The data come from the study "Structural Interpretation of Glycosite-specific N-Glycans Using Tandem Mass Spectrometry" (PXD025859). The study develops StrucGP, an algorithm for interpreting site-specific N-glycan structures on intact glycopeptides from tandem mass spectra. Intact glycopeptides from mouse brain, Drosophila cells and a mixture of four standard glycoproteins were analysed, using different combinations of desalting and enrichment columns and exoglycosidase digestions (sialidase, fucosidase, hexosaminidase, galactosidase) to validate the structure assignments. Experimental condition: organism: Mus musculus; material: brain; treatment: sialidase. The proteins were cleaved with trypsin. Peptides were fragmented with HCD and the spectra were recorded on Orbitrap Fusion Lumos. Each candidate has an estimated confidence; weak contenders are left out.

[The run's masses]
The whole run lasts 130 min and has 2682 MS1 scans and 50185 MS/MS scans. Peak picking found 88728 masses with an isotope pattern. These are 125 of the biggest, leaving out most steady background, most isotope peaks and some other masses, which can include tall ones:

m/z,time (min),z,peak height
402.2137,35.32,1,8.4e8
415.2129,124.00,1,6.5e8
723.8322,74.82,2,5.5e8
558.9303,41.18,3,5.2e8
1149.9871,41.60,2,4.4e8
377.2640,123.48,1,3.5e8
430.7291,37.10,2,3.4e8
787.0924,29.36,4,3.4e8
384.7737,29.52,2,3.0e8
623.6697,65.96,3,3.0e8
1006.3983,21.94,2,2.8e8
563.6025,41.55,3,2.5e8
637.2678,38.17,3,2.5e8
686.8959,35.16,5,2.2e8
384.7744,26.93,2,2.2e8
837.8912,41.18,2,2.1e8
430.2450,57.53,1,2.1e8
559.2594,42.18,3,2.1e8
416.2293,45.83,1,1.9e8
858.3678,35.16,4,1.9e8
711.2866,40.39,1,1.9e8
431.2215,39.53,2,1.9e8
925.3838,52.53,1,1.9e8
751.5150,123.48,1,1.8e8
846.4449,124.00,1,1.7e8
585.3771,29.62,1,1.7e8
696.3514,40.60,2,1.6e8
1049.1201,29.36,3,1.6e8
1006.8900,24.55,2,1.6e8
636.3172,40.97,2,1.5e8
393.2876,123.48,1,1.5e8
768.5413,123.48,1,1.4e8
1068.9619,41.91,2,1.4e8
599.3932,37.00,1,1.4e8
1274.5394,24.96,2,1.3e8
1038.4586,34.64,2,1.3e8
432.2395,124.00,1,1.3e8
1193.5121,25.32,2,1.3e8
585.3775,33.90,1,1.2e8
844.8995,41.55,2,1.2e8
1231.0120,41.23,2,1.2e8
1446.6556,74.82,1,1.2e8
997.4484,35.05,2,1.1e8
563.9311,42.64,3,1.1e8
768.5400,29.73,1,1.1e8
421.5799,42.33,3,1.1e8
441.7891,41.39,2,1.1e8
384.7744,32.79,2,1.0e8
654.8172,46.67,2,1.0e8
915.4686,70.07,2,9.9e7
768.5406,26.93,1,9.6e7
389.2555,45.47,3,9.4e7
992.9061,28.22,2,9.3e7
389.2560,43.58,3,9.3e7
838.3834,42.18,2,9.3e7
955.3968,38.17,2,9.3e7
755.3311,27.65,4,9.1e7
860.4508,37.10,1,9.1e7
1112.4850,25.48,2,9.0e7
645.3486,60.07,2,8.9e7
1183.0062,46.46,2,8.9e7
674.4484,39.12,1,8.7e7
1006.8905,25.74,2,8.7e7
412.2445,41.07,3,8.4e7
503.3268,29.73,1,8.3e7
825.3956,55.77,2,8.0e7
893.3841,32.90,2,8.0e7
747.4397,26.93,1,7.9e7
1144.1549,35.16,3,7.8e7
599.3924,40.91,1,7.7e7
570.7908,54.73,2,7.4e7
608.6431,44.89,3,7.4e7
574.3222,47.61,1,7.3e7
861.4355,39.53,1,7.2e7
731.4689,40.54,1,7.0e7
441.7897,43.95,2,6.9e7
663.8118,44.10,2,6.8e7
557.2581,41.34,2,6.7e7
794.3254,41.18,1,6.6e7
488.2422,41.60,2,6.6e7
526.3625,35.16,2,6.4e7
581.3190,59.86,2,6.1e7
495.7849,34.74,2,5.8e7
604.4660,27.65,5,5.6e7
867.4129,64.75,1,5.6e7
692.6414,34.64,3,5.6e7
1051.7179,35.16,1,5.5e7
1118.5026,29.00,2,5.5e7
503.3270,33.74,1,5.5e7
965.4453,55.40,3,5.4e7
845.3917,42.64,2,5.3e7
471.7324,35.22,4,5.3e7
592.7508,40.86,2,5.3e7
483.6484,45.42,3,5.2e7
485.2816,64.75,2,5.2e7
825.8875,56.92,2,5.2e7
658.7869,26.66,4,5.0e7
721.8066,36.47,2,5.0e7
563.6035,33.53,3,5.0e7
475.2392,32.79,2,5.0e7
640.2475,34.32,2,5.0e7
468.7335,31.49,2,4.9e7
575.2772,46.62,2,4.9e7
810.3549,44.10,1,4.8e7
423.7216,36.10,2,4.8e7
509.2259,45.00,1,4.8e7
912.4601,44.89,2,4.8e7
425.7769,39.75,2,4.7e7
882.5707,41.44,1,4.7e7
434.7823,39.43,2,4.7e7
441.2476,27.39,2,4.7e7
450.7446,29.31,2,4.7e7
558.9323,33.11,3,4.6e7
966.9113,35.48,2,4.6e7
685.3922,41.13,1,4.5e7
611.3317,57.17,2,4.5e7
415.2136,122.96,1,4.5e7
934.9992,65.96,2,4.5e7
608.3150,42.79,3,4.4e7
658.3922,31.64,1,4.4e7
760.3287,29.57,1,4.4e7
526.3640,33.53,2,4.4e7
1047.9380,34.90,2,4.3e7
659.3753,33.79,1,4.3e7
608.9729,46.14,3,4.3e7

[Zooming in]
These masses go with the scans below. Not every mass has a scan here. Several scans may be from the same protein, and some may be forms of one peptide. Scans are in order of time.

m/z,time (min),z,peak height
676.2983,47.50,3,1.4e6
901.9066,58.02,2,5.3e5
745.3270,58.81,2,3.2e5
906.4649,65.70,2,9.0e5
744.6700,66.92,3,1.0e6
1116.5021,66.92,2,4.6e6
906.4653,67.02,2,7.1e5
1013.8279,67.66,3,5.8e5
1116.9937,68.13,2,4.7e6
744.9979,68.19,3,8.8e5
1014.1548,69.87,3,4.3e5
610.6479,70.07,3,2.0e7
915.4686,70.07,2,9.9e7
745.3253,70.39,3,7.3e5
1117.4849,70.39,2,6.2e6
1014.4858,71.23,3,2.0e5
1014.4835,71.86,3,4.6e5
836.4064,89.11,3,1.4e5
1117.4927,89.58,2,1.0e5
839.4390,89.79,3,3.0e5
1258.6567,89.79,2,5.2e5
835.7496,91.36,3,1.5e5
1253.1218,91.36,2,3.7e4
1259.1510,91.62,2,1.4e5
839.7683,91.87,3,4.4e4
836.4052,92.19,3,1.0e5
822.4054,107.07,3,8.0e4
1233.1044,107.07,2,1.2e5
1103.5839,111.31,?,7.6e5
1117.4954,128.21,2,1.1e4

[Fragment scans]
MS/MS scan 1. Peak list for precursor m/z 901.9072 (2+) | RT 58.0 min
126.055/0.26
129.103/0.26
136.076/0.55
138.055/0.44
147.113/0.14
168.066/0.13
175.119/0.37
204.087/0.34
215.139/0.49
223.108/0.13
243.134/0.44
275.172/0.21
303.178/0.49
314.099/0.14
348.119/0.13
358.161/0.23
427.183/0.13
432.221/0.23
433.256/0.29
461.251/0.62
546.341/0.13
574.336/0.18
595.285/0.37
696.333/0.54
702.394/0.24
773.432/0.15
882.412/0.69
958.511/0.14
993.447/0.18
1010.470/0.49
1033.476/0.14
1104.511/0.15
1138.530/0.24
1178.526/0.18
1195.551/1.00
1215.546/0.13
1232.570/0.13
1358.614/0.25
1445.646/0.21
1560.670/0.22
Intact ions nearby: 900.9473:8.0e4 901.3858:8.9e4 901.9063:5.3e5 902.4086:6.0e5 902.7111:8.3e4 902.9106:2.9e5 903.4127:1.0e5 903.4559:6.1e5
Putative peptide: LEDSYGQQWTYEQR - high, 99%
Source protein: Sodium/potassium-transporting ATPase subunit alpha-3 (Atp1a3, Q6PIC6) (or a close relative)
Fragment ions:
  136.076 imm Y
  175.119 y1+
  215.139 a2+
  243.134 b2+
  303.178 y2+
  358.161 b3+
  427.183 b4-H2O+
  432.221 y3+
  595.285 y4+
  696.333 y5+
  882.412 y6+
  993.447 y7-NH3+
  1010.470 y7+
  1138.530 y8+
  1178.526 y9-NH3+
  1195.551 y9+
  1358.614 y10+
  1445.646 y11+
  1560.670 y12+

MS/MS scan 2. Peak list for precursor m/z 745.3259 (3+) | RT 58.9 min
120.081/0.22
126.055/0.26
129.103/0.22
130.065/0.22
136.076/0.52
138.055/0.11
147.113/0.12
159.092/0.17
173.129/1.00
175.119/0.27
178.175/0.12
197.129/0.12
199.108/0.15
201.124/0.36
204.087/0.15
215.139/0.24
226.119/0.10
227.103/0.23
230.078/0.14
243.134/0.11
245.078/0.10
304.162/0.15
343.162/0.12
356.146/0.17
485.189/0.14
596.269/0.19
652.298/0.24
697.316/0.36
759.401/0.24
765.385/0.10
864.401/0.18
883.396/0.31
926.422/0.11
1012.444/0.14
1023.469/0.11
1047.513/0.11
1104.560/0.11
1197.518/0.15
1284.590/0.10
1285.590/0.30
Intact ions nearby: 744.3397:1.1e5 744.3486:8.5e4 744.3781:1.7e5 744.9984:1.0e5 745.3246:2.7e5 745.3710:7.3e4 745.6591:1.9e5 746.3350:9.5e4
Putative peptide: TVNDLEDSYGQQ[Deamidated]WTYEQ[Deamidated]R - fairly high, 85%
Source protein: Sodium/potassium-transporting ATPase subunit alpha-3 (Atp1a3, Q6PIC6)
Fragment ions:
  136.076 imm Y
  159.092 imm W
  173.129 a2+
  175.119 y1+
  201.124 b2+
  215.139 internal LE-CO
  230.078 internal ND
  243.134 internal LE
  245.078 internal ED
  304.162 y2+
  343.162 internal NDL
  596.269 y4+
  697.316 y5+
  883.396 y6+
  1012.444 y7+
  1197.518 y9+

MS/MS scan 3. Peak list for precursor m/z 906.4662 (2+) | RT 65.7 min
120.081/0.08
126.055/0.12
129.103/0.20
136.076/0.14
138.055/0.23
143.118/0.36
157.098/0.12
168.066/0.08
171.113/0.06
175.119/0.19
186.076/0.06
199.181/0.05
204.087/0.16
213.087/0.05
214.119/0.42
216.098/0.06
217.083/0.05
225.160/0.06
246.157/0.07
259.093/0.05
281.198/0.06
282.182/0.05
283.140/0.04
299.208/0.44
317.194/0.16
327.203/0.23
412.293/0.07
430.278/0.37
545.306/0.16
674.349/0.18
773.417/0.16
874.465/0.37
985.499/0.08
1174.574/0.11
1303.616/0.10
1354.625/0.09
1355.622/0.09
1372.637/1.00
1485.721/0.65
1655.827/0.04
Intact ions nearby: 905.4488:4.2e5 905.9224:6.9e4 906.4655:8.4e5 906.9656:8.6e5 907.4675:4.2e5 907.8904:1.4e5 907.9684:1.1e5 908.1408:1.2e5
Putative peptide: GVGIIS[Dehydrated]EGNETVEDIAAR - fairly high, 90%
Source protein: Sodium/potassium-transporting ATPase subunit alpha-3 (Atp1a3, Q6PIC6) (or a close relative)
Fragment ions:
  129.103 a2+
  143.118 internal GI-CO
  157.098 b2+
  171.113 internal GI
  175.119 y1+
  214.119 b3+
  246.157 y2+
  299.208 a4+
  317.194 y3+
  327.203 b4+
  430.278 y4+
  545.306 y5+
  674.349 y6+
  773.417 y7+
  874.465 y8+
  985.499 y9-H2O+
  1174.574 y11+
  1303.616 y12+
  1354.625 y13-H2O+
  1355.622 y13-NH3+
  1372.637 y13+
  1485.721 y14+
  1655.827 y16+

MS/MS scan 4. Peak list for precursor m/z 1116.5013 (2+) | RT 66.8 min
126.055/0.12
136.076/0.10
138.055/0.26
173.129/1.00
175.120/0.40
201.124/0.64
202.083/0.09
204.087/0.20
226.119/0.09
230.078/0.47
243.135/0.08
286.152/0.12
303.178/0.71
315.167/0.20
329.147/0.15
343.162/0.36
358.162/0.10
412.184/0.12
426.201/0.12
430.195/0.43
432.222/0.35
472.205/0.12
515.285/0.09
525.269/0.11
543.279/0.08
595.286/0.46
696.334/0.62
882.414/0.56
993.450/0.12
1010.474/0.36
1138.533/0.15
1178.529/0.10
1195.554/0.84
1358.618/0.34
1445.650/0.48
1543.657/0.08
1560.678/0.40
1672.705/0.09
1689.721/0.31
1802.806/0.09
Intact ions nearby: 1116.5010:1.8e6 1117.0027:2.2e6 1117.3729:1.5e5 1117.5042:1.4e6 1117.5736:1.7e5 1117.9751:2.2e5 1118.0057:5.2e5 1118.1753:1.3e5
Against scan 2, this peptide measures about 1.97 Da lighter. Recurring here: that scan's b2+ and y1+. Moved by the same mass: that scan's y7+ to 1010.474, y9+ to 1195.554.
Putative peptide: TVNDLEDSYGQQWTYEQR - high, 99%
Source protein: Sodium/potassium-transporting ATPase subunit alpha-3 (Atp1a3, Q6PIC6)
Fragment ions:
  136.076 imm Y
  173.129 a2+
  175.120 y1+
  201.124 b2+
  202.083 internal ND-CO
  230.078 internal ND
  243.135 internal LE
  286.152 y2-NH3+
  303.178 y2+
  315.167 b3+
  329.147 internal VND
  343.162 internal NDL
  358.162 internal DLE
  412.184 b4-H2O+
  430.195 b4+
  432.222 y3+
  472.205 internal NDLE
  515.285 a5+
  525.269 b5-H2O+
  543.279 b5+
  595.286 y4+
  696.334 y5+
  882.414 y6+
  993.450 y7-NH3+
  1010.474 y7+
  1138.533 y8+
  1178.529 y9-NH3+
  1195.554 y9+
  1358.618 y10+
  1445.650 y11+
  1543.657 y12-NH3+
  1560.678 y12+
  1672.705 y13-NH3+
  1689.721 y13+
  1802.806 y14+

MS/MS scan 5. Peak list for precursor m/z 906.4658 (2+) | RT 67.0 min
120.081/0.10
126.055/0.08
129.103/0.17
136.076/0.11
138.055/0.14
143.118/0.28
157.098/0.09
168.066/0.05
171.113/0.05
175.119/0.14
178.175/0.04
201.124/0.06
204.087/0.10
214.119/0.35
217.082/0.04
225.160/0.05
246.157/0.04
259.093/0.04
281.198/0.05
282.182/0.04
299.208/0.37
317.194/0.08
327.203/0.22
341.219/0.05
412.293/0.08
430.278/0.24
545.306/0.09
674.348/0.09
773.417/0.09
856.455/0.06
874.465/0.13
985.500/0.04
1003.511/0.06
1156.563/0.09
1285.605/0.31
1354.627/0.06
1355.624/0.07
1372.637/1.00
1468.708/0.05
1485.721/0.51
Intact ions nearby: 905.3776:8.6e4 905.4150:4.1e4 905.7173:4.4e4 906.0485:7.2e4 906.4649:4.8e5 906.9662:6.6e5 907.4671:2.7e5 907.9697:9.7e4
Putative peptide: no confident match

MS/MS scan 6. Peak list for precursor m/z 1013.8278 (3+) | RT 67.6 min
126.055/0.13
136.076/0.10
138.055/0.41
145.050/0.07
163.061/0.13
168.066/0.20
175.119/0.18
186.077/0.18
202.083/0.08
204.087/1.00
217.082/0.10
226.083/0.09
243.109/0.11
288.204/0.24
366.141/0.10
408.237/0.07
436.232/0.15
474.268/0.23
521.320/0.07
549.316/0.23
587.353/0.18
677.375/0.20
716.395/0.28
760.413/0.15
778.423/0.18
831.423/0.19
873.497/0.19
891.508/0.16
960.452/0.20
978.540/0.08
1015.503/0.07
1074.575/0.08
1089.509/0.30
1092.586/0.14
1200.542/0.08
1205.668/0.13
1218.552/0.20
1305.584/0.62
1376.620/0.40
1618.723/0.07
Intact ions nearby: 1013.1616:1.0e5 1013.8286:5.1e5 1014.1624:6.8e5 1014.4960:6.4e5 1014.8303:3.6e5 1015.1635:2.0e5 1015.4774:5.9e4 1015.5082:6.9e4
Putative peptide: AVQHLQTISNLSENQASEEEDELGELR - high, 99%
Source protein: Protein phosphatase 1 regulatory subunit 1B (Ppp1r1b, Q60829)
Fragment ions:
  175.119 y1+
  202.083 internal SN
  217.082 internal SE
  243.109 internal NQ
  288.204 y2+
  408.237 a4+
  436.232 b4+
  474.268 y4+
  521.320 a5+
  549.316 b5+
  587.353 y5+
  677.375 b6+
  716.395 y6+
  760.413 b7-H2O+
  778.423 b7+
  831.423 y7+
  873.497 b8-H2O+
  891.508 b8+
  978.540 b9+
  1074.575 b10-H2O+
  1089.509 y9+
  1092.586 b10+
  1200.542 y10-H2O+
  1205.668 b11+
  1218.552 y10+
  1305.584 y11+
  1376.620 y12+
  1618.723 y14+

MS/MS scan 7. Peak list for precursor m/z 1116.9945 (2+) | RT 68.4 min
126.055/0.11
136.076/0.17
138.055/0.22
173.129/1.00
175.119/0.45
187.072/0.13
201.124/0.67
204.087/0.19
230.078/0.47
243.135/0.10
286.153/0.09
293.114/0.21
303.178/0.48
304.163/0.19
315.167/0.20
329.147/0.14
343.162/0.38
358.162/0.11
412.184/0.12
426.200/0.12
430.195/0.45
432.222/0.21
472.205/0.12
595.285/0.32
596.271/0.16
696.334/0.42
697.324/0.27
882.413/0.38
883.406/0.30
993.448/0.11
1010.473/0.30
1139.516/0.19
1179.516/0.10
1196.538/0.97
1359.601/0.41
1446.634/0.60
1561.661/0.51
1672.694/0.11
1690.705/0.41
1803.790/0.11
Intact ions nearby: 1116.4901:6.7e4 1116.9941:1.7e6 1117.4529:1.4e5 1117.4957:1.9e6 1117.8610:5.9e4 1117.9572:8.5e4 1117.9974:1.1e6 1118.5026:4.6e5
Compared with scan 2, this peptide measures about 0.98 Da lighter. Shared peaks include scan 2's b2+ and y1+. Shifted by that mass: that scan's y2+ to 303.178, y4+ to 595.285, y5+ to 696.334, y6+ to 882.413, y9+ to 1196.538.
Putative peptide: TVNDLEDSYGQ[Deamidated]QWTYEQR - high, 98%
Source protein: Sodium/potassium-transporting ATPase subunit alpha-3 (Atp1a3, Q6PIC6)
Fragment ions:
  136.076 imm Y
  173.129 a2+
  175.119 y1+
  187.072 internal GQ[Deamidated]
  201.124 b2+
  230.078 internal ND
  243.135 internal LE
  286.153 y2-NH3+
  293.114 internal YE
  303.178 y2+
  315.167 b3+
  329.147 internal VND
  343.162 internal NDL
  358.162 internal DLE
  412.184 b4-H2O+
  430.195 b4+
  432.222 y3+
  472.205 internal NDLE
  595.285 y4+
  696.334 y5+
  882.413 y6+
  993.448 y7-NH3+
  1010.473 y7+
  1139.516 y8+
  1179.516 y9-NH3+
  1196.538 y9+
  1359.601 y10+
  1446.634 y11+
  1561.661 y12+
  1672.694 y13-H2O+
  1690.705 y13+
  1803.790 y14+

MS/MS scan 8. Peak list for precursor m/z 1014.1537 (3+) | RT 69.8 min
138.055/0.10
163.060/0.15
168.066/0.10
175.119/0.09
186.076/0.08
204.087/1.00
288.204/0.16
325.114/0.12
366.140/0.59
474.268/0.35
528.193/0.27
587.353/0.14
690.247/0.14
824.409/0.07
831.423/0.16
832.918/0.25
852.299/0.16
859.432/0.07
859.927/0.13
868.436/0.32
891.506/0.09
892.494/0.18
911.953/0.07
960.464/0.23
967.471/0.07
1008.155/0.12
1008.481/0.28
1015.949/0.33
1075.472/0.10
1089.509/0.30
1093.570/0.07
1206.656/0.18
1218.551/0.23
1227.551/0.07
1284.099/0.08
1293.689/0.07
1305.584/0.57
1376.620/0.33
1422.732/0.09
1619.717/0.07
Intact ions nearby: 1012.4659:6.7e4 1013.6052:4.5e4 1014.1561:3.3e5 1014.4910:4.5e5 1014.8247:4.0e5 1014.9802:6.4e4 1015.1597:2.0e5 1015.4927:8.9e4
Compared with scan 6, the neutral mass is about 0.98 Da heavier. Recurring here: that scan's y2+, y4+, y5+, y7+, y9+, y10+, y11+ and y12+. Shifted by that mass: scan 6's b10+ to 1093.570, b11+ to 1206.656.
Putative peptide: AVQHLQTISN[Deamidated]LSENQASEEEDELGELR - low, 55%; alternatively AVQHLQ[Deamidated]TISNLSENQASEEEDELGELR - very low, 25%; alternatively AVQ[Deamidated]HLQTISNLSENQASEEEDELGELR - very low, 15%
The site of the modification is ambiguous.
Source protein: Protein phosphatase 1 regulatory subunit 1B (Ppp1r1b, Q60829)
Fragment ions for the first candidate:
  175.119 y1+
  288.204 y2+
  474.268 y4+
  587.353 y5+
  824.409 b15-NH3++
  831.423 y7+
  832.918 b15++
  859.432 b16-H2O++
  859.927 b16-NH3++
  868.436 b16++
  891.506 b8+
  911.953 b17++
  960.464 y8+
  967.471 b18-H2O++
  1008.155 precursor-H2O+++
  1008.481 precursor-NH3+++
  1075.472 y19++
  1089.509 y9+
  1093.570 b10+
  1206.656 b11+
  1218.551 y10+
  1227.551 b22++
  1284.099 b23++
  1293.689 b12+
  1305.584 y11+
  1376.620 y12+
  1422.732 b13+

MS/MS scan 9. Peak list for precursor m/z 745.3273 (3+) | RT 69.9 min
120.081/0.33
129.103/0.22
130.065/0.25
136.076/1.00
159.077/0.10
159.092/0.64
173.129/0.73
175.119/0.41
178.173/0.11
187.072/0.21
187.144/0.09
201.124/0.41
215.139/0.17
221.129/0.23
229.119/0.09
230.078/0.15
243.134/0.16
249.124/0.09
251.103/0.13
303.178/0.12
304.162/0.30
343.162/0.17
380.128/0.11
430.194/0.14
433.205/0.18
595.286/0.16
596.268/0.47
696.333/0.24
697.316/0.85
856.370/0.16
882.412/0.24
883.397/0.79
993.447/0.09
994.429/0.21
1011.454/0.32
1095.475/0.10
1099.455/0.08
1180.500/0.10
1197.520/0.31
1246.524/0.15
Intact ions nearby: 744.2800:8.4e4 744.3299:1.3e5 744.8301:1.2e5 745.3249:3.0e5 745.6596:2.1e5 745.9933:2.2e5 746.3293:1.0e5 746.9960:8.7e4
The same precursor as scan 2, but 11 min later. A modification may sit on another residue here, which would move the fragments between the two sites. Recurring here: scan 2's b2+, y1+, y2+, y4+, y5+, y6+ and y9+.
Putative peptide: TVNDLEDSYGQ[Deamidated]QWTYEQ[Deamidated]R - high, 99%
Source protein: Sodium/potassium-transporting ATPase subunit alpha-3 (Atp1a3, Q6PIC6)
Fragment ions:
  136.076 imm Y
  159.077 internal GQ[Deamidated]-CO
  159.092 imm W
  173.129 a2+
  175.119 y1+
  187.072 internal GQ[Deamidated]
  201.124 b2+
  215.139 internal LE-CO
  229.119 internal DL
  230.078 internal ND
  243.134 internal LE
  251.103 internal SY
  304.162 y2+
  343.162 internal NDL
  430.194 b4+
  433.205 y3+
  596.268 y4+
  697.316 y5+
  856.370 b8-H2O+
  883.397 y6+
  993.447 y7-H2O+
  994.429 y7-NH3+
  1011.454 y7+
  1180.500 y9-NH3+
  1197.520 y9+

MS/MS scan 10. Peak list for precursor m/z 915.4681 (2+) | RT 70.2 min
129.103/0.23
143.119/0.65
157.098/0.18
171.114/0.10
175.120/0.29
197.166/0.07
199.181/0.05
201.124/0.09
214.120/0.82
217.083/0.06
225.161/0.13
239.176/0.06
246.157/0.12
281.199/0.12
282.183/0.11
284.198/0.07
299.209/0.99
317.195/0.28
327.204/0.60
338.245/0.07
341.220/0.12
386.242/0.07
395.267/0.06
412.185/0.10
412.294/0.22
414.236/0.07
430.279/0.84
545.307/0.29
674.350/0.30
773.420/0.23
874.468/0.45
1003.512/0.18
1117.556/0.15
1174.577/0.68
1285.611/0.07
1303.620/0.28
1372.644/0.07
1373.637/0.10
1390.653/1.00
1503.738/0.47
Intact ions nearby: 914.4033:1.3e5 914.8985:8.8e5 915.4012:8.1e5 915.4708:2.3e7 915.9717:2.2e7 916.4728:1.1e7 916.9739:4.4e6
Against scan 3, this peptide measures about 18.00 Da heavier. Shared peaks include scan 3's y3+, y4+, y5+, y6+, y7+, y8+, y11+ and y12+. Moved by the same mass: scan 3's y13+ to 1390.653, y14+ to 1503.738.
Putative peptide: GVGIISEGNETVEDIAAR - high, 99%
Source protein: Sodium/potassium-transporting ATPase subunit alpha-3 (Atp1a3, Q6PIC6) (or a close relative)
Fragment ions:
  129.103 a2+
  143.119 internal GI-CO
  157.098 b2+
  171.114 internal GI
  175.120 y1+
  201.124 internal IS
  214.120 b3+
  217.083 internal SE
  246.157 y2+
  284.198 internal GII
  299.209 a4+
  317.195 y3+
  327.204 b4+
  430.279 y4+
  545.307 y5+
  674.350 y6+
  773.420 y7+
  874.468 y8+
  1003.512 y9+
  1117.556 y10+
  1174.577 y11+
  1303.620 y12+
  1372.644 y13-H2O+
  1373.637 y13-NH3+
  1390.653 y13+
  1503.738 y14+

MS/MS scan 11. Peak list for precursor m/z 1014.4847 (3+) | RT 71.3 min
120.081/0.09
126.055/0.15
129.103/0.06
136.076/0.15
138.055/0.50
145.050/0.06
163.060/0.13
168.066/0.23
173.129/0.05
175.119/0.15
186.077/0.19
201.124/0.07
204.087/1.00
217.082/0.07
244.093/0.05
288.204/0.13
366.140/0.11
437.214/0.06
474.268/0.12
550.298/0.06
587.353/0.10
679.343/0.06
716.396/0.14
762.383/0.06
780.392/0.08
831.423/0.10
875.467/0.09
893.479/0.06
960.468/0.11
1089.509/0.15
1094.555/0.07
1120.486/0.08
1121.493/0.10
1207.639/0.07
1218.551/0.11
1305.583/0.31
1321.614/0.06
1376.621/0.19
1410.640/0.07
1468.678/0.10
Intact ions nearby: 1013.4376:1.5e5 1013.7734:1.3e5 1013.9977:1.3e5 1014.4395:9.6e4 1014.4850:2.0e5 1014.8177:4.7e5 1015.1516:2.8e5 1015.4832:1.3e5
Against scan 6, this peptide measures about 1.97 Da heavier. Shared peaks include scan 6's y4+, y5+, y6+, y7+, y9+, y10+, y11+ and y12+. Moved by the same mass: scan 6's b6+ to 679.343, b7+ to 780.392, b8+ to 893.479, b10+ to 1094.555, b11+ to 1207.639.
Putative peptide: AVQ[Deamidated]HLQ[Deamidated]TISNLSENQASEEEDELGELR - fairly high, 95%
Source protein: Protein phosphatase 1 regulatory subunit 1B (Ppp1r1b, Q60829)
Fragment ions:
  173.129 internal IS-CO
  175.119 y1+
  201.124 internal IS
  217.082 internal SE
  244.093 internal EN
  288.204 y2+
  437.214 b4+
  474.268 y4+
  550.298 b5+
  587.353 y5+
  679.343 b6+
  716.396 y6+
  762.383 b7-H2O+
  780.392 b7+
  831.423 y7+
  875.467 b8-H2O+
  893.479 b8+
  960.468 y8+
  1089.509 y9+
  1094.555 b10+
  1207.639 b11+
  1218.551 y10+
  1305.583 y11+
  1376.621 y12+

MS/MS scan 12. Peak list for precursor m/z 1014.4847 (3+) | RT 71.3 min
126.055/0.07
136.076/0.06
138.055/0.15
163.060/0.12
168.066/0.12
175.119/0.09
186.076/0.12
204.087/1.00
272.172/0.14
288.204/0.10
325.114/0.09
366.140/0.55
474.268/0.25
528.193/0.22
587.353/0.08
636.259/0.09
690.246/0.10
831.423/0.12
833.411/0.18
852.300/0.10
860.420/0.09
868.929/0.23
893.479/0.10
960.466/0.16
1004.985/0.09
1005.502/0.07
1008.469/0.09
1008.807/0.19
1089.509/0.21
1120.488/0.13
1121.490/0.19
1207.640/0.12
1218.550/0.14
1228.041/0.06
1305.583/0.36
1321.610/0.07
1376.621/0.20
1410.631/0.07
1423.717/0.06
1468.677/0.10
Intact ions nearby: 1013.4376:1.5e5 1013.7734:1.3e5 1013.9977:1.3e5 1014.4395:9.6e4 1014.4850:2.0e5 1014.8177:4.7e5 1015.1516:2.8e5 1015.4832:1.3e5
The same precursor as scan 11 and at about the same time. Recurring here: scan 11's y4+, y5+, y7+, y8+, y9+, y10+, y11+ and y12+.
Putative peptide: AVQ[Deamidated]HLQ[Deamidated]TISNLSENQASEEEDELGELR - medium, 80%
Source protein: Protein phosphatase 1 regulatory subunit 1B (Ppp1r1b, Q60829), if the peptide is right
Fragment ions:
  175.119 y1+
  288.204 y2+
  474.268 y4+
  587.353 y5+
  831.423 y7+
  833.411 b15++
  860.420 b16-NH3++
  868.929 b16++
  893.479 b8+
  960.466 y8+
  1008.469 precursor-H2O+++
  1008.807 precursor-NH3+++
  1089.509 y9+
  1207.640 b11+
  1218.550 y10+
  1228.041 b22++
  1305.583 y11+
  1376.621 y12+
  1423.717 b13+

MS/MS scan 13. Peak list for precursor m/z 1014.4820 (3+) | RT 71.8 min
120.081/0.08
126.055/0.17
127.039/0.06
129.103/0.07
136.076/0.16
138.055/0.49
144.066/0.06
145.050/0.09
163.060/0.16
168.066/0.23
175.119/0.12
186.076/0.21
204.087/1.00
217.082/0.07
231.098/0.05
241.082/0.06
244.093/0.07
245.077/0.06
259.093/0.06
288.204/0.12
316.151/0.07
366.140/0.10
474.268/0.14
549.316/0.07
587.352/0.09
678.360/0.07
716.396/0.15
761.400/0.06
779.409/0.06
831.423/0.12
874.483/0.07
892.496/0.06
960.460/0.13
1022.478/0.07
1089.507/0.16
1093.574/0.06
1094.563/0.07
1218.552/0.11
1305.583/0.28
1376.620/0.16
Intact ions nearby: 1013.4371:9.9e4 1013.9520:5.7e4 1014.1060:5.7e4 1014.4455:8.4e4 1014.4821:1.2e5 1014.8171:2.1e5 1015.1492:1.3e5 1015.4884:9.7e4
Putative peptide: AVQHLQ[Deamidated]TISNLSENQ[Deamidated]ASEEEDELGELR - very low, 35%; alternatively AVQHLQ[Deamidated]TISN[Deamidated]LSENQASEEEDELGELR - very low, 20%; alternatively AVQHLQ[Deamidated]TISNLSEN[Deamidated]QASEEEDELGELR - very low, 20%; alternatively AVQHLQ[Deamidated]TISNLSENQASEEEDELGELR isolated at M+1 - very low, 15%
Source protein: Protein phosphatase 1 regulatory subunit 1B (Ppp1r1b, Q60829)
Fragment ions for the first candidate:
  175.119 y1+
  288.204 y2+
  474.268 y4+
  549.316 b5+
  587.352 y5+
  678.360 b6+
  716.396 y6+
  761.400 b7-H2O+
  779.409 b7+
  831.423 y7+
  874.483 b8-H2O+
  892.496 b8+
  960.460 y8+
  1089.507 y9+
  1093.574 b10+
  1218.552 y10+
  1305.583 y11+
  1376.620 y12+

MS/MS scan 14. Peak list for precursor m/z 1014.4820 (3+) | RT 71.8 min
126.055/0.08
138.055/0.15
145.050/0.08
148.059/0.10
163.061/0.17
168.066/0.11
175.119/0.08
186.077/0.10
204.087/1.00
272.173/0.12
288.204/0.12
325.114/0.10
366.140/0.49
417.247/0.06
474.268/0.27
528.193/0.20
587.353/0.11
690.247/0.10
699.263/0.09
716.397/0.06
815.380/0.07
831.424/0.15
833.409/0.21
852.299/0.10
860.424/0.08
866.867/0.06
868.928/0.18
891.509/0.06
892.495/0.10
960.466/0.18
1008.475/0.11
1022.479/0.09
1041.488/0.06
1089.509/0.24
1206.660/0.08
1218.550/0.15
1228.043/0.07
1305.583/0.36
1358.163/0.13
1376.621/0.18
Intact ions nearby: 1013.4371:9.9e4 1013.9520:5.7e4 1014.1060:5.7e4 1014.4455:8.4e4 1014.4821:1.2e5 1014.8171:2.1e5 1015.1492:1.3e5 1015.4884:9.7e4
Putative peptide: AVQHLQ[Deamidated]TISNLSENQ[Deamidated]ASEEEDELGELR - very low, 20%; alternatively AVQHLQ[Deamidated]TISNLSEN[Deamidated]QASEEEDELGELR - very low, 15%; alternatively AVQ[Deamidated]HLQTISNLSENQ[Deamidated]ASEEEDELGELR - very low, 15%; alternatively AVQHLQTISN[Deamidated]LSENQ[Deamidated]ASEEEDELGELR - very low, 15%
The site of the modification is ambiguous.
Source protein: Protein phosphatase 1 regulatory subunit 1B (Ppp1r1b, Q60829), if the peptide is right
Fragment ions for the first candidate:
  175.119 y1+
  288.204 y2+
  417.247 y3+
  474.268 y4+
  587.353 y5+
  716.397 y6+
  831.424 y7+
  833.409 b15++
  868.928 b16++
  892.495 b8+
  960.466 y8+
  1008.475 precursor-H2O+++
  1041.488 b19++
  1089.509 y9+
  1206.660 b11+
  1218.550 y10+
  1228.043 b22++
  1305.583 y11+
  1376.621 y12+

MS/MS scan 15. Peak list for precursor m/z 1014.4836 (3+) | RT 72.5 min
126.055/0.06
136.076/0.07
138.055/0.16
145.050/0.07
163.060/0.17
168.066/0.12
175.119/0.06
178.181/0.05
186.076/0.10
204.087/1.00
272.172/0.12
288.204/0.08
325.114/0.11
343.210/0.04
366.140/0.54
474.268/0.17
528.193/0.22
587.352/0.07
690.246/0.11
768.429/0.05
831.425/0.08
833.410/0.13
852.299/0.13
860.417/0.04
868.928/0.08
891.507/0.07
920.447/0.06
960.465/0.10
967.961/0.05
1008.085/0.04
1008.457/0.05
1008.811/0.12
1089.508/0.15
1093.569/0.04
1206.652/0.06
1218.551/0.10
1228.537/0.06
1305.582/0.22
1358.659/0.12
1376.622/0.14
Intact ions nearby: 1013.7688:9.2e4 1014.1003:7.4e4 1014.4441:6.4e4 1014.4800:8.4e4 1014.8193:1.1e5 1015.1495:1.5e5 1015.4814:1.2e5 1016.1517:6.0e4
Same precursor as scan 11. A modification may sit on another residue here, which would move the fragments between the two sites. The peaks in common include scan 11's y4+, y5+, y7+, y8+, y9+, y10+, y11+ and y12+.
Putative peptide: AVQHLQTISN[Deamidated]LSENQ[Deamidated]ASEEEDELGELR - low, 60%; alternatively AVQHLQTISN[Deamidated]LSEN[Deamidated]QASEEEDELGELR - very low, 25%
The site of the modification is ambiguous.
Source protein: Protein phosphatase 1 regulatory subunit 1B (Ppp1r1b, Q60829)
Fragment ions for the first candidate:
  175.119 y1+
  288.204 y2+
  474.268 y4+
  587.352 y5+
  831.425 y7+
  833.410 b15++
  860.417 b16-NH3++
  868.928 b16++
  891.507 b8+
  960.465 y8+
  967.961 b18-H2O++
  1008.811 precursor-NH3+++
  1089.508 y9+
  1093.569 b10+
  1206.652 b11+
  1218.551 y10+
  1305.582 y11+
  1376.622 y12+

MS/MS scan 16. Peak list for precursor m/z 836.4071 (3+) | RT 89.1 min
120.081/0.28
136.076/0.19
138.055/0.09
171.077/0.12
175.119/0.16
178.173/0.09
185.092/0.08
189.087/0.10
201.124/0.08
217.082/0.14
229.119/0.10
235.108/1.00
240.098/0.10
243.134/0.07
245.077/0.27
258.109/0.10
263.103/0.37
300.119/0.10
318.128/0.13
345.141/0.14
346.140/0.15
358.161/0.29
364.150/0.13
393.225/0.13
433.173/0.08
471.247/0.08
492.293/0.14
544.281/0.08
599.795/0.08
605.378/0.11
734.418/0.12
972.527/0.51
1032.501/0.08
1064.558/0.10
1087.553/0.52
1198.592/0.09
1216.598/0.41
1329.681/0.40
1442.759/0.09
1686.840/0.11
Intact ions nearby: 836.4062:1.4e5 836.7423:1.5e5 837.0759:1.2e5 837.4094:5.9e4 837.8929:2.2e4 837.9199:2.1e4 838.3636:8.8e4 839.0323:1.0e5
Putative peptide: DFTSEQIDEILQ[Deamidated]N[Deamidated]HTEIVFAR - high, 99%
Source protein: Sodium/potassium-transporting ATPase subunit alpha-3 (Atp1a3, Q6PIC6)
Fragment ions:
  120.081 imm F
  171.077 internal TS-H2O
  175.119 y1+
  189.087 internal TS
  201.124 internal ID-CO
  217.082 internal SE
  229.119 internal ID
  235.108 a2+
  240.098 internal EQ-H2O
  243.134 internal EI
  245.077 internal DE
  258.109 internal EQ
  263.103 b2+
  300.119 internal TSE-H2O
  318.128 internal TSE
  345.141 internal SEQ
  346.140 b3-H2O+
  358.161 internal IDE
  364.150 b3+
  393.225 y3+
  433.173 b4-H2O+
  471.247 internal IDEI
  492.293 y4+
  544.281 y9++
  599.795 y10-H2O++
  605.378 y5+
  734.418 y6+
  972.527 y8+
  1087.553 y9+
  1198.592 y10-H2O+
  1216.598 y10+
  1329.681 y11+
  1442.759 y12+
  1686.840 y14+

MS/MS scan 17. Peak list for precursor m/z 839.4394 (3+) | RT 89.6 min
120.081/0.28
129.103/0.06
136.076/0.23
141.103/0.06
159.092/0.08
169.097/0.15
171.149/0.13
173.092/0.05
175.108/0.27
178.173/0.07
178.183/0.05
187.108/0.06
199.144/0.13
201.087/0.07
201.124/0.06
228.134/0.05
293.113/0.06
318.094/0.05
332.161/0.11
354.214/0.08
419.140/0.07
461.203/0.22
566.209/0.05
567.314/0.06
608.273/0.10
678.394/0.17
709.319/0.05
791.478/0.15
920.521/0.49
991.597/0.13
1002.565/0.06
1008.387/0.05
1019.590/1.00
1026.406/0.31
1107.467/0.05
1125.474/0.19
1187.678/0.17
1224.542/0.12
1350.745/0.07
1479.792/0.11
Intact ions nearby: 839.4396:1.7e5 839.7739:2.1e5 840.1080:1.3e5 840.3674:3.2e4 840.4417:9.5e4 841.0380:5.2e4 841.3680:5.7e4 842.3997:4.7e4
Putative peptide: KGPAPLNLEVPAYEFTSDDVVVVG - fairly high, 90%
Source protein: Cytochrome b-c1 complex subunit Rieske, mitochondrial (Uqcrfs1, Q9CR68)
Fragment ions:
  120.081 imm F
  136.076 imm Y
  169.097 b2-NH3+
  171.149 internal VV-CO
  175.108 y2+
  199.144 internal VV
  228.134 internal LN
  293.113 internal YE
  318.094 internal SDD
  332.161 internal PAY
  354.214 b4+
  419.140 internal TSDD
  461.203 internal PAYE
  567.314 internal PLNLE
  608.273 internal PAYEF
  678.394 b7+
  709.319 internal PAYEFT
  791.478 b8+
  920.521 b9+
  991.597 a10+
  1002.565 b10-NH3+
  1019.590 b10+
  1187.678 b12+
  1350.745 b13+
  1479.792 b14+

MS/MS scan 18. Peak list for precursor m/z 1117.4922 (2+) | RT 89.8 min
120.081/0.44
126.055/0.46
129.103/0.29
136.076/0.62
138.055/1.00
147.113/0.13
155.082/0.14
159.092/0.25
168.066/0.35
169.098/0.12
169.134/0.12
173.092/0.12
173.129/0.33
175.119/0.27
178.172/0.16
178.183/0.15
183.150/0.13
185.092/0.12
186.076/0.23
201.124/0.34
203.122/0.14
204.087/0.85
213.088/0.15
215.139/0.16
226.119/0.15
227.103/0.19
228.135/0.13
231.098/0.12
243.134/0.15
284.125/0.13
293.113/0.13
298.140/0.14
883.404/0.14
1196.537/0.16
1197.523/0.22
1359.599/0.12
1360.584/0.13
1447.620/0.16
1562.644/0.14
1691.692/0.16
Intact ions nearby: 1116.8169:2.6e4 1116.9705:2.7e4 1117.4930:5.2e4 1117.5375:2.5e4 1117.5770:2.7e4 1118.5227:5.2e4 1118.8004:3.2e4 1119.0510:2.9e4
Putative peptide: TVNDLEDSYGQQ[Deamidated]WTYEQ[Deamidated]R - low, 50%; alternatively TVNDLEDSYGQ[Deamidated]QWTYEQ[Deamidated]R - very low, 35%
The site of the modification is ambiguous.
Source protein: Sodium/potassium-transporting ATPase subunit alpha-3 (Atp1a3, Q6PIC6)
Fragment ions for the first candidate:
  136.076 imm Y
  159.092 imm W
  173.129 a2+
  175.119 y1+
  201.124 b2+
  298.140 b3-NH3+
  883.404 y6+
  1197.523 y9+
  1360.584 y10+
  1447.620 y11+
  1562.644 y12+
  1691.692 y13+

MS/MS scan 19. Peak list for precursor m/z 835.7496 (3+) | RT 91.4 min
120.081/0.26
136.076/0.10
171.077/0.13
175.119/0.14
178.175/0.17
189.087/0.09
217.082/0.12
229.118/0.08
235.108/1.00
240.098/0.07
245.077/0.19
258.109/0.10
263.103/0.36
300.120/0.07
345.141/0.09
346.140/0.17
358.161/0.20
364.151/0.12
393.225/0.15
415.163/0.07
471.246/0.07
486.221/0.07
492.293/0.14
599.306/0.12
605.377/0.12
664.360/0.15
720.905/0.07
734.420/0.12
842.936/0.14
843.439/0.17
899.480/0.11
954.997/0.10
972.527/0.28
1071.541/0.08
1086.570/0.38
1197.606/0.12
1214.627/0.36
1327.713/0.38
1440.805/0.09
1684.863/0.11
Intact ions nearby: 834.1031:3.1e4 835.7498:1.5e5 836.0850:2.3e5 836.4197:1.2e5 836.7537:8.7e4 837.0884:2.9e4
Compared with scan 16, this peptide measures about 1.97 Da lighter. Shared peaks include scan 16's b2+, b3+, y1+, y3+, y4+, y5+, y6+ and y8+. Shifted by that mass: scan 16's y10+ to 1214.627, y11+ to 1327.713, y12+ to 1440.805, y14+ to 1684.863.
Putative peptide: DFTSEQIDEILQNHTEIVFAR - high, 99%
Source protein: Sodium/potassium-transporting ATPase subunit alpha-3 (Atp1a3, Q6PIC6)
Fragment ions:
  120.081 imm F
  171.077 internal TS-H2O
  175.119 y1+
  189.087 internal TS
  217.082 internal SE
  229.118 internal ID
  235.108 a2+
  240.098 internal EQ-H2O
  245.077 internal DE
  258.109 internal EQ
  263.103 b2+
  345.141 internal SEQ
  346.140 b3-H2O+
  358.161 internal IDE
  364.151 b3+
  393.225 y3+
  471.246 internal IDEI
  486.221 internal EQID
  492.293 y4+
  599.306 y10-NH3++
  605.377 y5+
  664.360 y11++
  720.905 y12++
  734.420 y6+
  842.936 y14++
  843.439 y14++ 13C
  899.480 y15++
  954.997 y16-NH3++
  972.527 y8+
  1071.541 y18++
  1086.570 y9+
  1197.606 y10-NH3+
  1214.627 y10+
  1327.713 y11+
  1440.805 y12+
  1684.863 y14+

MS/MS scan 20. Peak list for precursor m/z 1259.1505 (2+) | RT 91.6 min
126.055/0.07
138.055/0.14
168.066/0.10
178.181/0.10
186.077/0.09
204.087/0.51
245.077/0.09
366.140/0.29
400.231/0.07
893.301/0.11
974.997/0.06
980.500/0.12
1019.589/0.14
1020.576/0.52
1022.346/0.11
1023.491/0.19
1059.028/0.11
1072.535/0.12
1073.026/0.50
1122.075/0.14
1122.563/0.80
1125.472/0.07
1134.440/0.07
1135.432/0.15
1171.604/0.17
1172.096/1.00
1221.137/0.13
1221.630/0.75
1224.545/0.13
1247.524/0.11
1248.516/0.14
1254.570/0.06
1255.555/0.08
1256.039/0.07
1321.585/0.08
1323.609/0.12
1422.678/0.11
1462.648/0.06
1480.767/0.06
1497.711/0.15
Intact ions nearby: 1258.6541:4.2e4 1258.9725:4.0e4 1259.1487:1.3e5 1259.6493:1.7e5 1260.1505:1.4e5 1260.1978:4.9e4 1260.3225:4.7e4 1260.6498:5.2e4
Putative peptide: KGPAPLN[Deamidated]LEVPAYEFTSDDVVVVG - medium, 70%
Source protein: Cytochrome b-c1 complex subunit Rieske, mitochondrial (Uqcrfs1, Q9CR68), if the peptide is right
Fragment ions:
  1020.576 b10+
  1023.491 b19++
  1073.026 b20++
  1122.563 b21++
  1172.096 b22++
  1221.630 b23++
  1480.767 b14+
  1497.711 y14+

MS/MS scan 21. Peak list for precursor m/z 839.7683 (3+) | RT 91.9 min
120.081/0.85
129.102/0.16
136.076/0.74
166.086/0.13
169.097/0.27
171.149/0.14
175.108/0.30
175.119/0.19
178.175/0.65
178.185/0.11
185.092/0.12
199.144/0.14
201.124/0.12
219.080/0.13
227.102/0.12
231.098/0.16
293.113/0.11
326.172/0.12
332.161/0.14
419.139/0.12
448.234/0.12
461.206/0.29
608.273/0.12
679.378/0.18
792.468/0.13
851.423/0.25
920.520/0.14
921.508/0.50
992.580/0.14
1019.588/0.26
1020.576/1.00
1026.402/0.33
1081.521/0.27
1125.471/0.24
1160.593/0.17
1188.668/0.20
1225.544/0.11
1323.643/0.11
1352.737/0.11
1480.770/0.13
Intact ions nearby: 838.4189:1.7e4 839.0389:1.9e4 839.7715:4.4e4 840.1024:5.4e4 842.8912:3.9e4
Compared with scan 17, the neutral mass is about 0.99 Da heavier. Recurring here: that scan's y2+. Moved by the same mass: scan 17's b7+ to 679.378, b8+ to 792.468, b9+ to 921.508, b10+ to 1020.576, b12+ to 1188.668.
Putative peptide: KGPAPLN[Deamidated]LEVPAYEFTSDDVVVVG - medium, 80%
Source protein: Cytochrome b-c1 complex subunit Rieske, mitochondrial (Uqcrfs1, Q9CR68), if the peptide is right
Fragment ions:
  120.081 imm F
  136.076 imm Y
  169.097 b2-NH3+
  171.149 internal VV-CO
  175.108 y2+
  199.144 internal VV
  293.113 internal YE
  326.172 internal PLN[Deamidated]
  332.161 internal PAY
  419.139 internal TSDD
  461.206 internal PAYE
  608.273 internal PAYEF
  679.378 b7+
  792.468 b8+
  921.508 b9+
  992.580 a10+
  1020.576 b10+
  1188.668 b12+
  1480.770 b14+

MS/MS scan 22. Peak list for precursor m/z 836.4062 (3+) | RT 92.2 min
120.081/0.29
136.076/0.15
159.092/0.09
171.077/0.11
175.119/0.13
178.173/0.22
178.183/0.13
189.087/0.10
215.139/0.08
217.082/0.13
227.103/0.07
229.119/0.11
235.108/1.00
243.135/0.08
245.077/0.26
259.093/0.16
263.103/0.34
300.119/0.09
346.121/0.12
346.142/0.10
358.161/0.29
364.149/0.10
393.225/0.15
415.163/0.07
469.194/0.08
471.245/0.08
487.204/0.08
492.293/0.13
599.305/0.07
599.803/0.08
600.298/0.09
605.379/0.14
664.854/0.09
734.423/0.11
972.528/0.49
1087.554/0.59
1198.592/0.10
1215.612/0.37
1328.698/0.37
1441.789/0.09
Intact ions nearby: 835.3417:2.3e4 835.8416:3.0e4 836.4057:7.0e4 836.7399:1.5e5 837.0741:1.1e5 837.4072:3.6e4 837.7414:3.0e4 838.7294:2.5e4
Same precursor as scan 16, but 3 min later. A modification may sit on another residue here, which would move the fragments between the two sites. The peaks in common include scan 16's b3+, y1+, y3+, y4+, y5+, y6+, y8+ and y9+.
Putative peptide: DFTSEQ[Deamidated]IDEILQN[Deamidated]HTEIVFAR - medium, 80%; alternatively DFTSEQIDEILQN[Deamidated]HTEIVFAR isolated at M+1 - very low, 10%
The 1 Da shift has two readings: isotope or deamidation.
Source protein: Sodium/potassium-transporting ATPase subunit alpha-3 (Atp1a3, Q6PIC6)
Fragment ions for the first candidate:
  120.081 imm F
  171.077 internal TS-H2O
  175.119 y1+
  189.087 internal TS
  215.139 internal Q[Deamidated]I-CO
  217.082 internal SE
  229.119 internal ID
  235.108 a2+
  243.135 internal Q[Deamidated]I
  245.077 internal DE
  259.093 internal EQ[Deamidated]
  263.103 b2+
  346.142 b3-H2O+
  358.161 internal Q[Deamidated]ID
  364.149 b3+
  393.225 y3+
  471.245 internal IDEI
  487.204 internal EQ[Deamidated]ID
  492.293 y4+
  599.305 y10-H2O++
  599.803 y10-NH3++
  605.379 y5+
  664.854 y11++
  734.423 y6+
  972.528 y8+
  1087.554 y9+
  1198.592 y10-NH3+
  1215.612 y10+
  1328.698 y11+
  1441.789 y12+

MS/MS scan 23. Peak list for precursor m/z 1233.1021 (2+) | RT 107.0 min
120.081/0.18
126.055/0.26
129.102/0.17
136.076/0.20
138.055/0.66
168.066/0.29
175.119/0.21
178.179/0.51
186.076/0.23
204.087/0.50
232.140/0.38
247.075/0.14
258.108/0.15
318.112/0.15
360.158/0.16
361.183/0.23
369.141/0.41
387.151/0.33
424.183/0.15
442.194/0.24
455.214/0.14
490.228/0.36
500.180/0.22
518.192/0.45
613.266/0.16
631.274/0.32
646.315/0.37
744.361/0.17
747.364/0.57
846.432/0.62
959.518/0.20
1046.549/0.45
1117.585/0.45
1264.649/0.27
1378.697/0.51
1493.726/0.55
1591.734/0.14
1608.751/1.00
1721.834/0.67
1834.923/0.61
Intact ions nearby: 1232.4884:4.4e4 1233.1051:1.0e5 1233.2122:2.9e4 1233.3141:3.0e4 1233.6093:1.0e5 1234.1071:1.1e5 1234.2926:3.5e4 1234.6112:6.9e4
Putative peptide: Q[Deamidated]AADMILLDDNFASIVTGVEEGR - high, 99%
Source protein: Sodium/potassium-transporting ATPase subunit alpha-3 (Atp1a3, Q6PIC6) (or a close relative)
Fragment ions:
  120.081 imm F
  175.119 y1+
  232.140 y2+
  247.075 internal DM
  258.108 internal AAD
  318.112 internal ADM
  360.158 internal DMI
  361.183 y3+
  369.141 b4-H2O+
  387.151 b4+
  490.228 y4+
  500.180 b5-H2O+
  518.192 b5+
  613.266 b6-H2O+
  631.274 b6+
  646.315 y6+
  744.361 b7+
  747.364 y7+
  846.432 y8+
  959.518 y9+
  1046.549 y10+
  1117.585 y11+
  1264.649 y12+
  1378.697 y13+
  1493.726 y14+
  1591.734 y15-NH3+
  1608.751 y15+
  1721.834 y16+
  1834.923 y17+

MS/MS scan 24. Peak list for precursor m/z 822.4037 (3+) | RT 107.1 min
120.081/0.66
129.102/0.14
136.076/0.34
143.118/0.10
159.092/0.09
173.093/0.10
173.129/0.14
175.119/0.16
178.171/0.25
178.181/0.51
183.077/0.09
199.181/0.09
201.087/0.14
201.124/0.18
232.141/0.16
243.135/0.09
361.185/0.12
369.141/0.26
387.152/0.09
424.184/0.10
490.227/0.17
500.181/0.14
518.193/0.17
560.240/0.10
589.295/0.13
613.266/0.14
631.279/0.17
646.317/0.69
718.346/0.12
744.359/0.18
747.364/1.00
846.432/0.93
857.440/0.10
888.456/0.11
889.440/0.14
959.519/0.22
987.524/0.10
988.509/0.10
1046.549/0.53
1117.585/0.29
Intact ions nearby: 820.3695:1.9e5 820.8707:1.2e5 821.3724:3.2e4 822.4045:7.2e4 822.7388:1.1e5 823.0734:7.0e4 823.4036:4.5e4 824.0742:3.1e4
The same neutral mass as scan 23, at another charge and at about the same time. The peaks in common include that scan's y3+, y4+, y6+, y7+, y8+, y9+, y10+ and y11+.
Putative peptide: Q[Deamidated]AADMILLDDNFASIVTGVEEGR - high, 99%
Source protein: Sodium/potassium-transporting ATPase subunit alpha-3 (Atp1a3, Q6PIC6) (or a close relative)
Fragment ions:
  120.081 imm F
  173.093 a2+
  173.129 internal SI-CO
  175.119 y1+
  183.077 b2-H2O+
  201.087 b2+
  201.124 internal SI
  232.141 y2+
  361.185 y3+
  369.141 b4-H2O+
  387.152 b4+
  490.227 y4+
  500.181 b5-H2O+
  518.193 b5+
  589.295 y5+
  613.266 b6-H2O+
  631.279 b6+
  646.317 y6+
  744.359 b7+
  747.364 y7+
  846.432 y8+
  857.440 b8+
  959.519 y9+
  1046.549 y10+
  1117.585 y11+

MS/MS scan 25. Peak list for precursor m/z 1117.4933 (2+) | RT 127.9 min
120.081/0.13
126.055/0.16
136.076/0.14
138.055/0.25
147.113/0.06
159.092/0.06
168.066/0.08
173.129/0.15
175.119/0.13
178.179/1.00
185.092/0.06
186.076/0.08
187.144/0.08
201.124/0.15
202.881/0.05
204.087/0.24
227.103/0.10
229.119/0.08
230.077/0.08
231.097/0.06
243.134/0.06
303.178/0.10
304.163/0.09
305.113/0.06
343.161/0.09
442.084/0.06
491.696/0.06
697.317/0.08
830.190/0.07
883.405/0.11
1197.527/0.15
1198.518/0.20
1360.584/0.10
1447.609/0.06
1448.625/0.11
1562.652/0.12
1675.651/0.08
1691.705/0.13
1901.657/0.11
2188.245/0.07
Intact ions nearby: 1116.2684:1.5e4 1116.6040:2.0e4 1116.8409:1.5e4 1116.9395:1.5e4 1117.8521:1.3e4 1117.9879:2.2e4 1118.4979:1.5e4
Putative peptide: TVNDLEDSYGQQ[Deamidated]WTYEQ[Deamidated]R - low, 45%; alternatively TVNDLEDSYGQ[Deamidated]QWTYEQ[Deamidated]R - low, 45%
The site of the modification is ambiguous.
Source protein: Sodium/potassium-transporting ATPase subunit alpha-3 (Atp1a3, Q6PIC6)
Fragment ions for the first candidate:
  136.076 imm Y
  159.092 imm W
  173.129 a2+
  175.119 y1+
  201.124 b2+
  304.163 y2+
  343.161 internal NDL
  697.317 y5+
  883.405 y6+
  1197.527 y9+
  1360.584 y10+
  1447.609 y11+
  1448.625 y11+ 13C
  1562.652 y12+
  1691.705 y13+

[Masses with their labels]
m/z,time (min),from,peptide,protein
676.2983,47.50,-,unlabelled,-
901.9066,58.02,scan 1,LEDSYGQQWTYEQR,Atp1a3 (or a close relative)
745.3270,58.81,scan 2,TVNDLEDSYGQQ[Deamidated]WTYEQ[Deamidated]R,Atp1a3
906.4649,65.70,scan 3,GVGIIS[Dehydrated]EGNETVEDIAAR,Atp1a3 (or a close relative)
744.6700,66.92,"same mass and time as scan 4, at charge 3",TVNDLEDSYGQQWTYEQR,Atp1a3
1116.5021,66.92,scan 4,TVNDLEDSYGQQWTYEQR,Atp1a3
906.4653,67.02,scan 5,unlabelled,-
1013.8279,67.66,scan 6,AVQHLQTISNLSENQASEEEDELGELR,Ppp1r1b
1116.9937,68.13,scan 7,TVNDLEDSYGQ[Deamidated]QWTYEQR,Atp1a3
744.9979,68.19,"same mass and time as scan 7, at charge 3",TVNDLEDSYGQ[Deamidated]QWTYEQR,Atp1a3
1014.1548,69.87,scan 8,AVQHLQTISN[Deamidated]LSENQASEEEDELGELR (site uncertain),Ppp1r1b
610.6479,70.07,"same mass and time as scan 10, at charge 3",GVGIISEGNETVEDIAAR,Atp1a3 (or a close relative)
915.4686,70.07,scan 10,GVGIISEGNETVEDIAAR,Atp1a3 (or a close relative)
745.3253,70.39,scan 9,TVNDLEDSYGQ[Deamidated]QWTYEQ[Deamidated]R,Atp1a3
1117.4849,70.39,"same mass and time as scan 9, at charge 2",TVNDLEDSYGQ[Deamidated]QWTYEQ[Deamidated]R,Atp1a3
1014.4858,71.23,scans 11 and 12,AVQ[Deamidated]HLQ[Deamidated]TISNLSENQASEEEDELGELR,Ppp1r1b
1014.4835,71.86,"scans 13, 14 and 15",AVQHLQTISN[Deamidated]LSENQ[Deamidated]ASEEEDELGELR (site uncertain),Ppp1r1b
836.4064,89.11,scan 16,DFTSEQIDEILQ[Deamidated]N[Deamidated]HTEIVFAR,Atp1a3
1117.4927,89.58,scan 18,TVNDLEDSYGQQ[Deamidated]WTYEQ[Deamidated]R (site uncertain),Atp1a3
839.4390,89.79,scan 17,KGPAPLNLEVPAYEFTSDDVVVVG,Uqcrfs1
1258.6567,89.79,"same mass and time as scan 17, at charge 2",KGPAPLNLEVPAYEFTSDDVVVVG,Uqcrfs1
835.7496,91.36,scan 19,DFTSEQIDEILQNHTEIVFAR,Atp1a3
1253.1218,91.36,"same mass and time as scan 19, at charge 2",DFTSEQIDEILQNHTEIVFAR,Atp1a3
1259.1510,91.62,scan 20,KGPAPLN[Deamidated]LEVPAYEFTSDDVVVVG (uncertain),"Uqcrfs1, if the peptide is right"
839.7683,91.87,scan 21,KGPAPLN[Deamidated]LEVPAYEFTSDDVVVVG (uncertain),"Uqcrfs1, if the peptide is right"
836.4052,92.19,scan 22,DFTSEQ[Deamidated]IDEILQN[Deamidated]HTEIVFAR (uncertain),Atp1a3
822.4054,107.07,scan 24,Q[Deamidated]AADMILLDDNFASIVTGVEEGR,Atp1a3 (or a close relative)
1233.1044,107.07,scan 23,Q[Deamidated]AADMILLDDNFASIVTGVEEGR,Atp1a3 (or a close relative)
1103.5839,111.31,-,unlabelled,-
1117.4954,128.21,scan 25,TVNDLEDSYGQQ[Deamidated]WTYEQ[Deamidated]R (site uncertain),Atp1a3

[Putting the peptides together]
- Scans 1, 2, 3, 4, 7, 9, 10, 16, 18, 19, 22, 23, 24 and 25: 5 peptides of Sodium/potassium-transporting ATPase subunit alpha-3 (Atp1a3, Q6PIC6). These scans cover residues 620-637, 662-682, 734-756 and 884-901 of its 1013 residues. 3 of the peptides could also come from a close relative.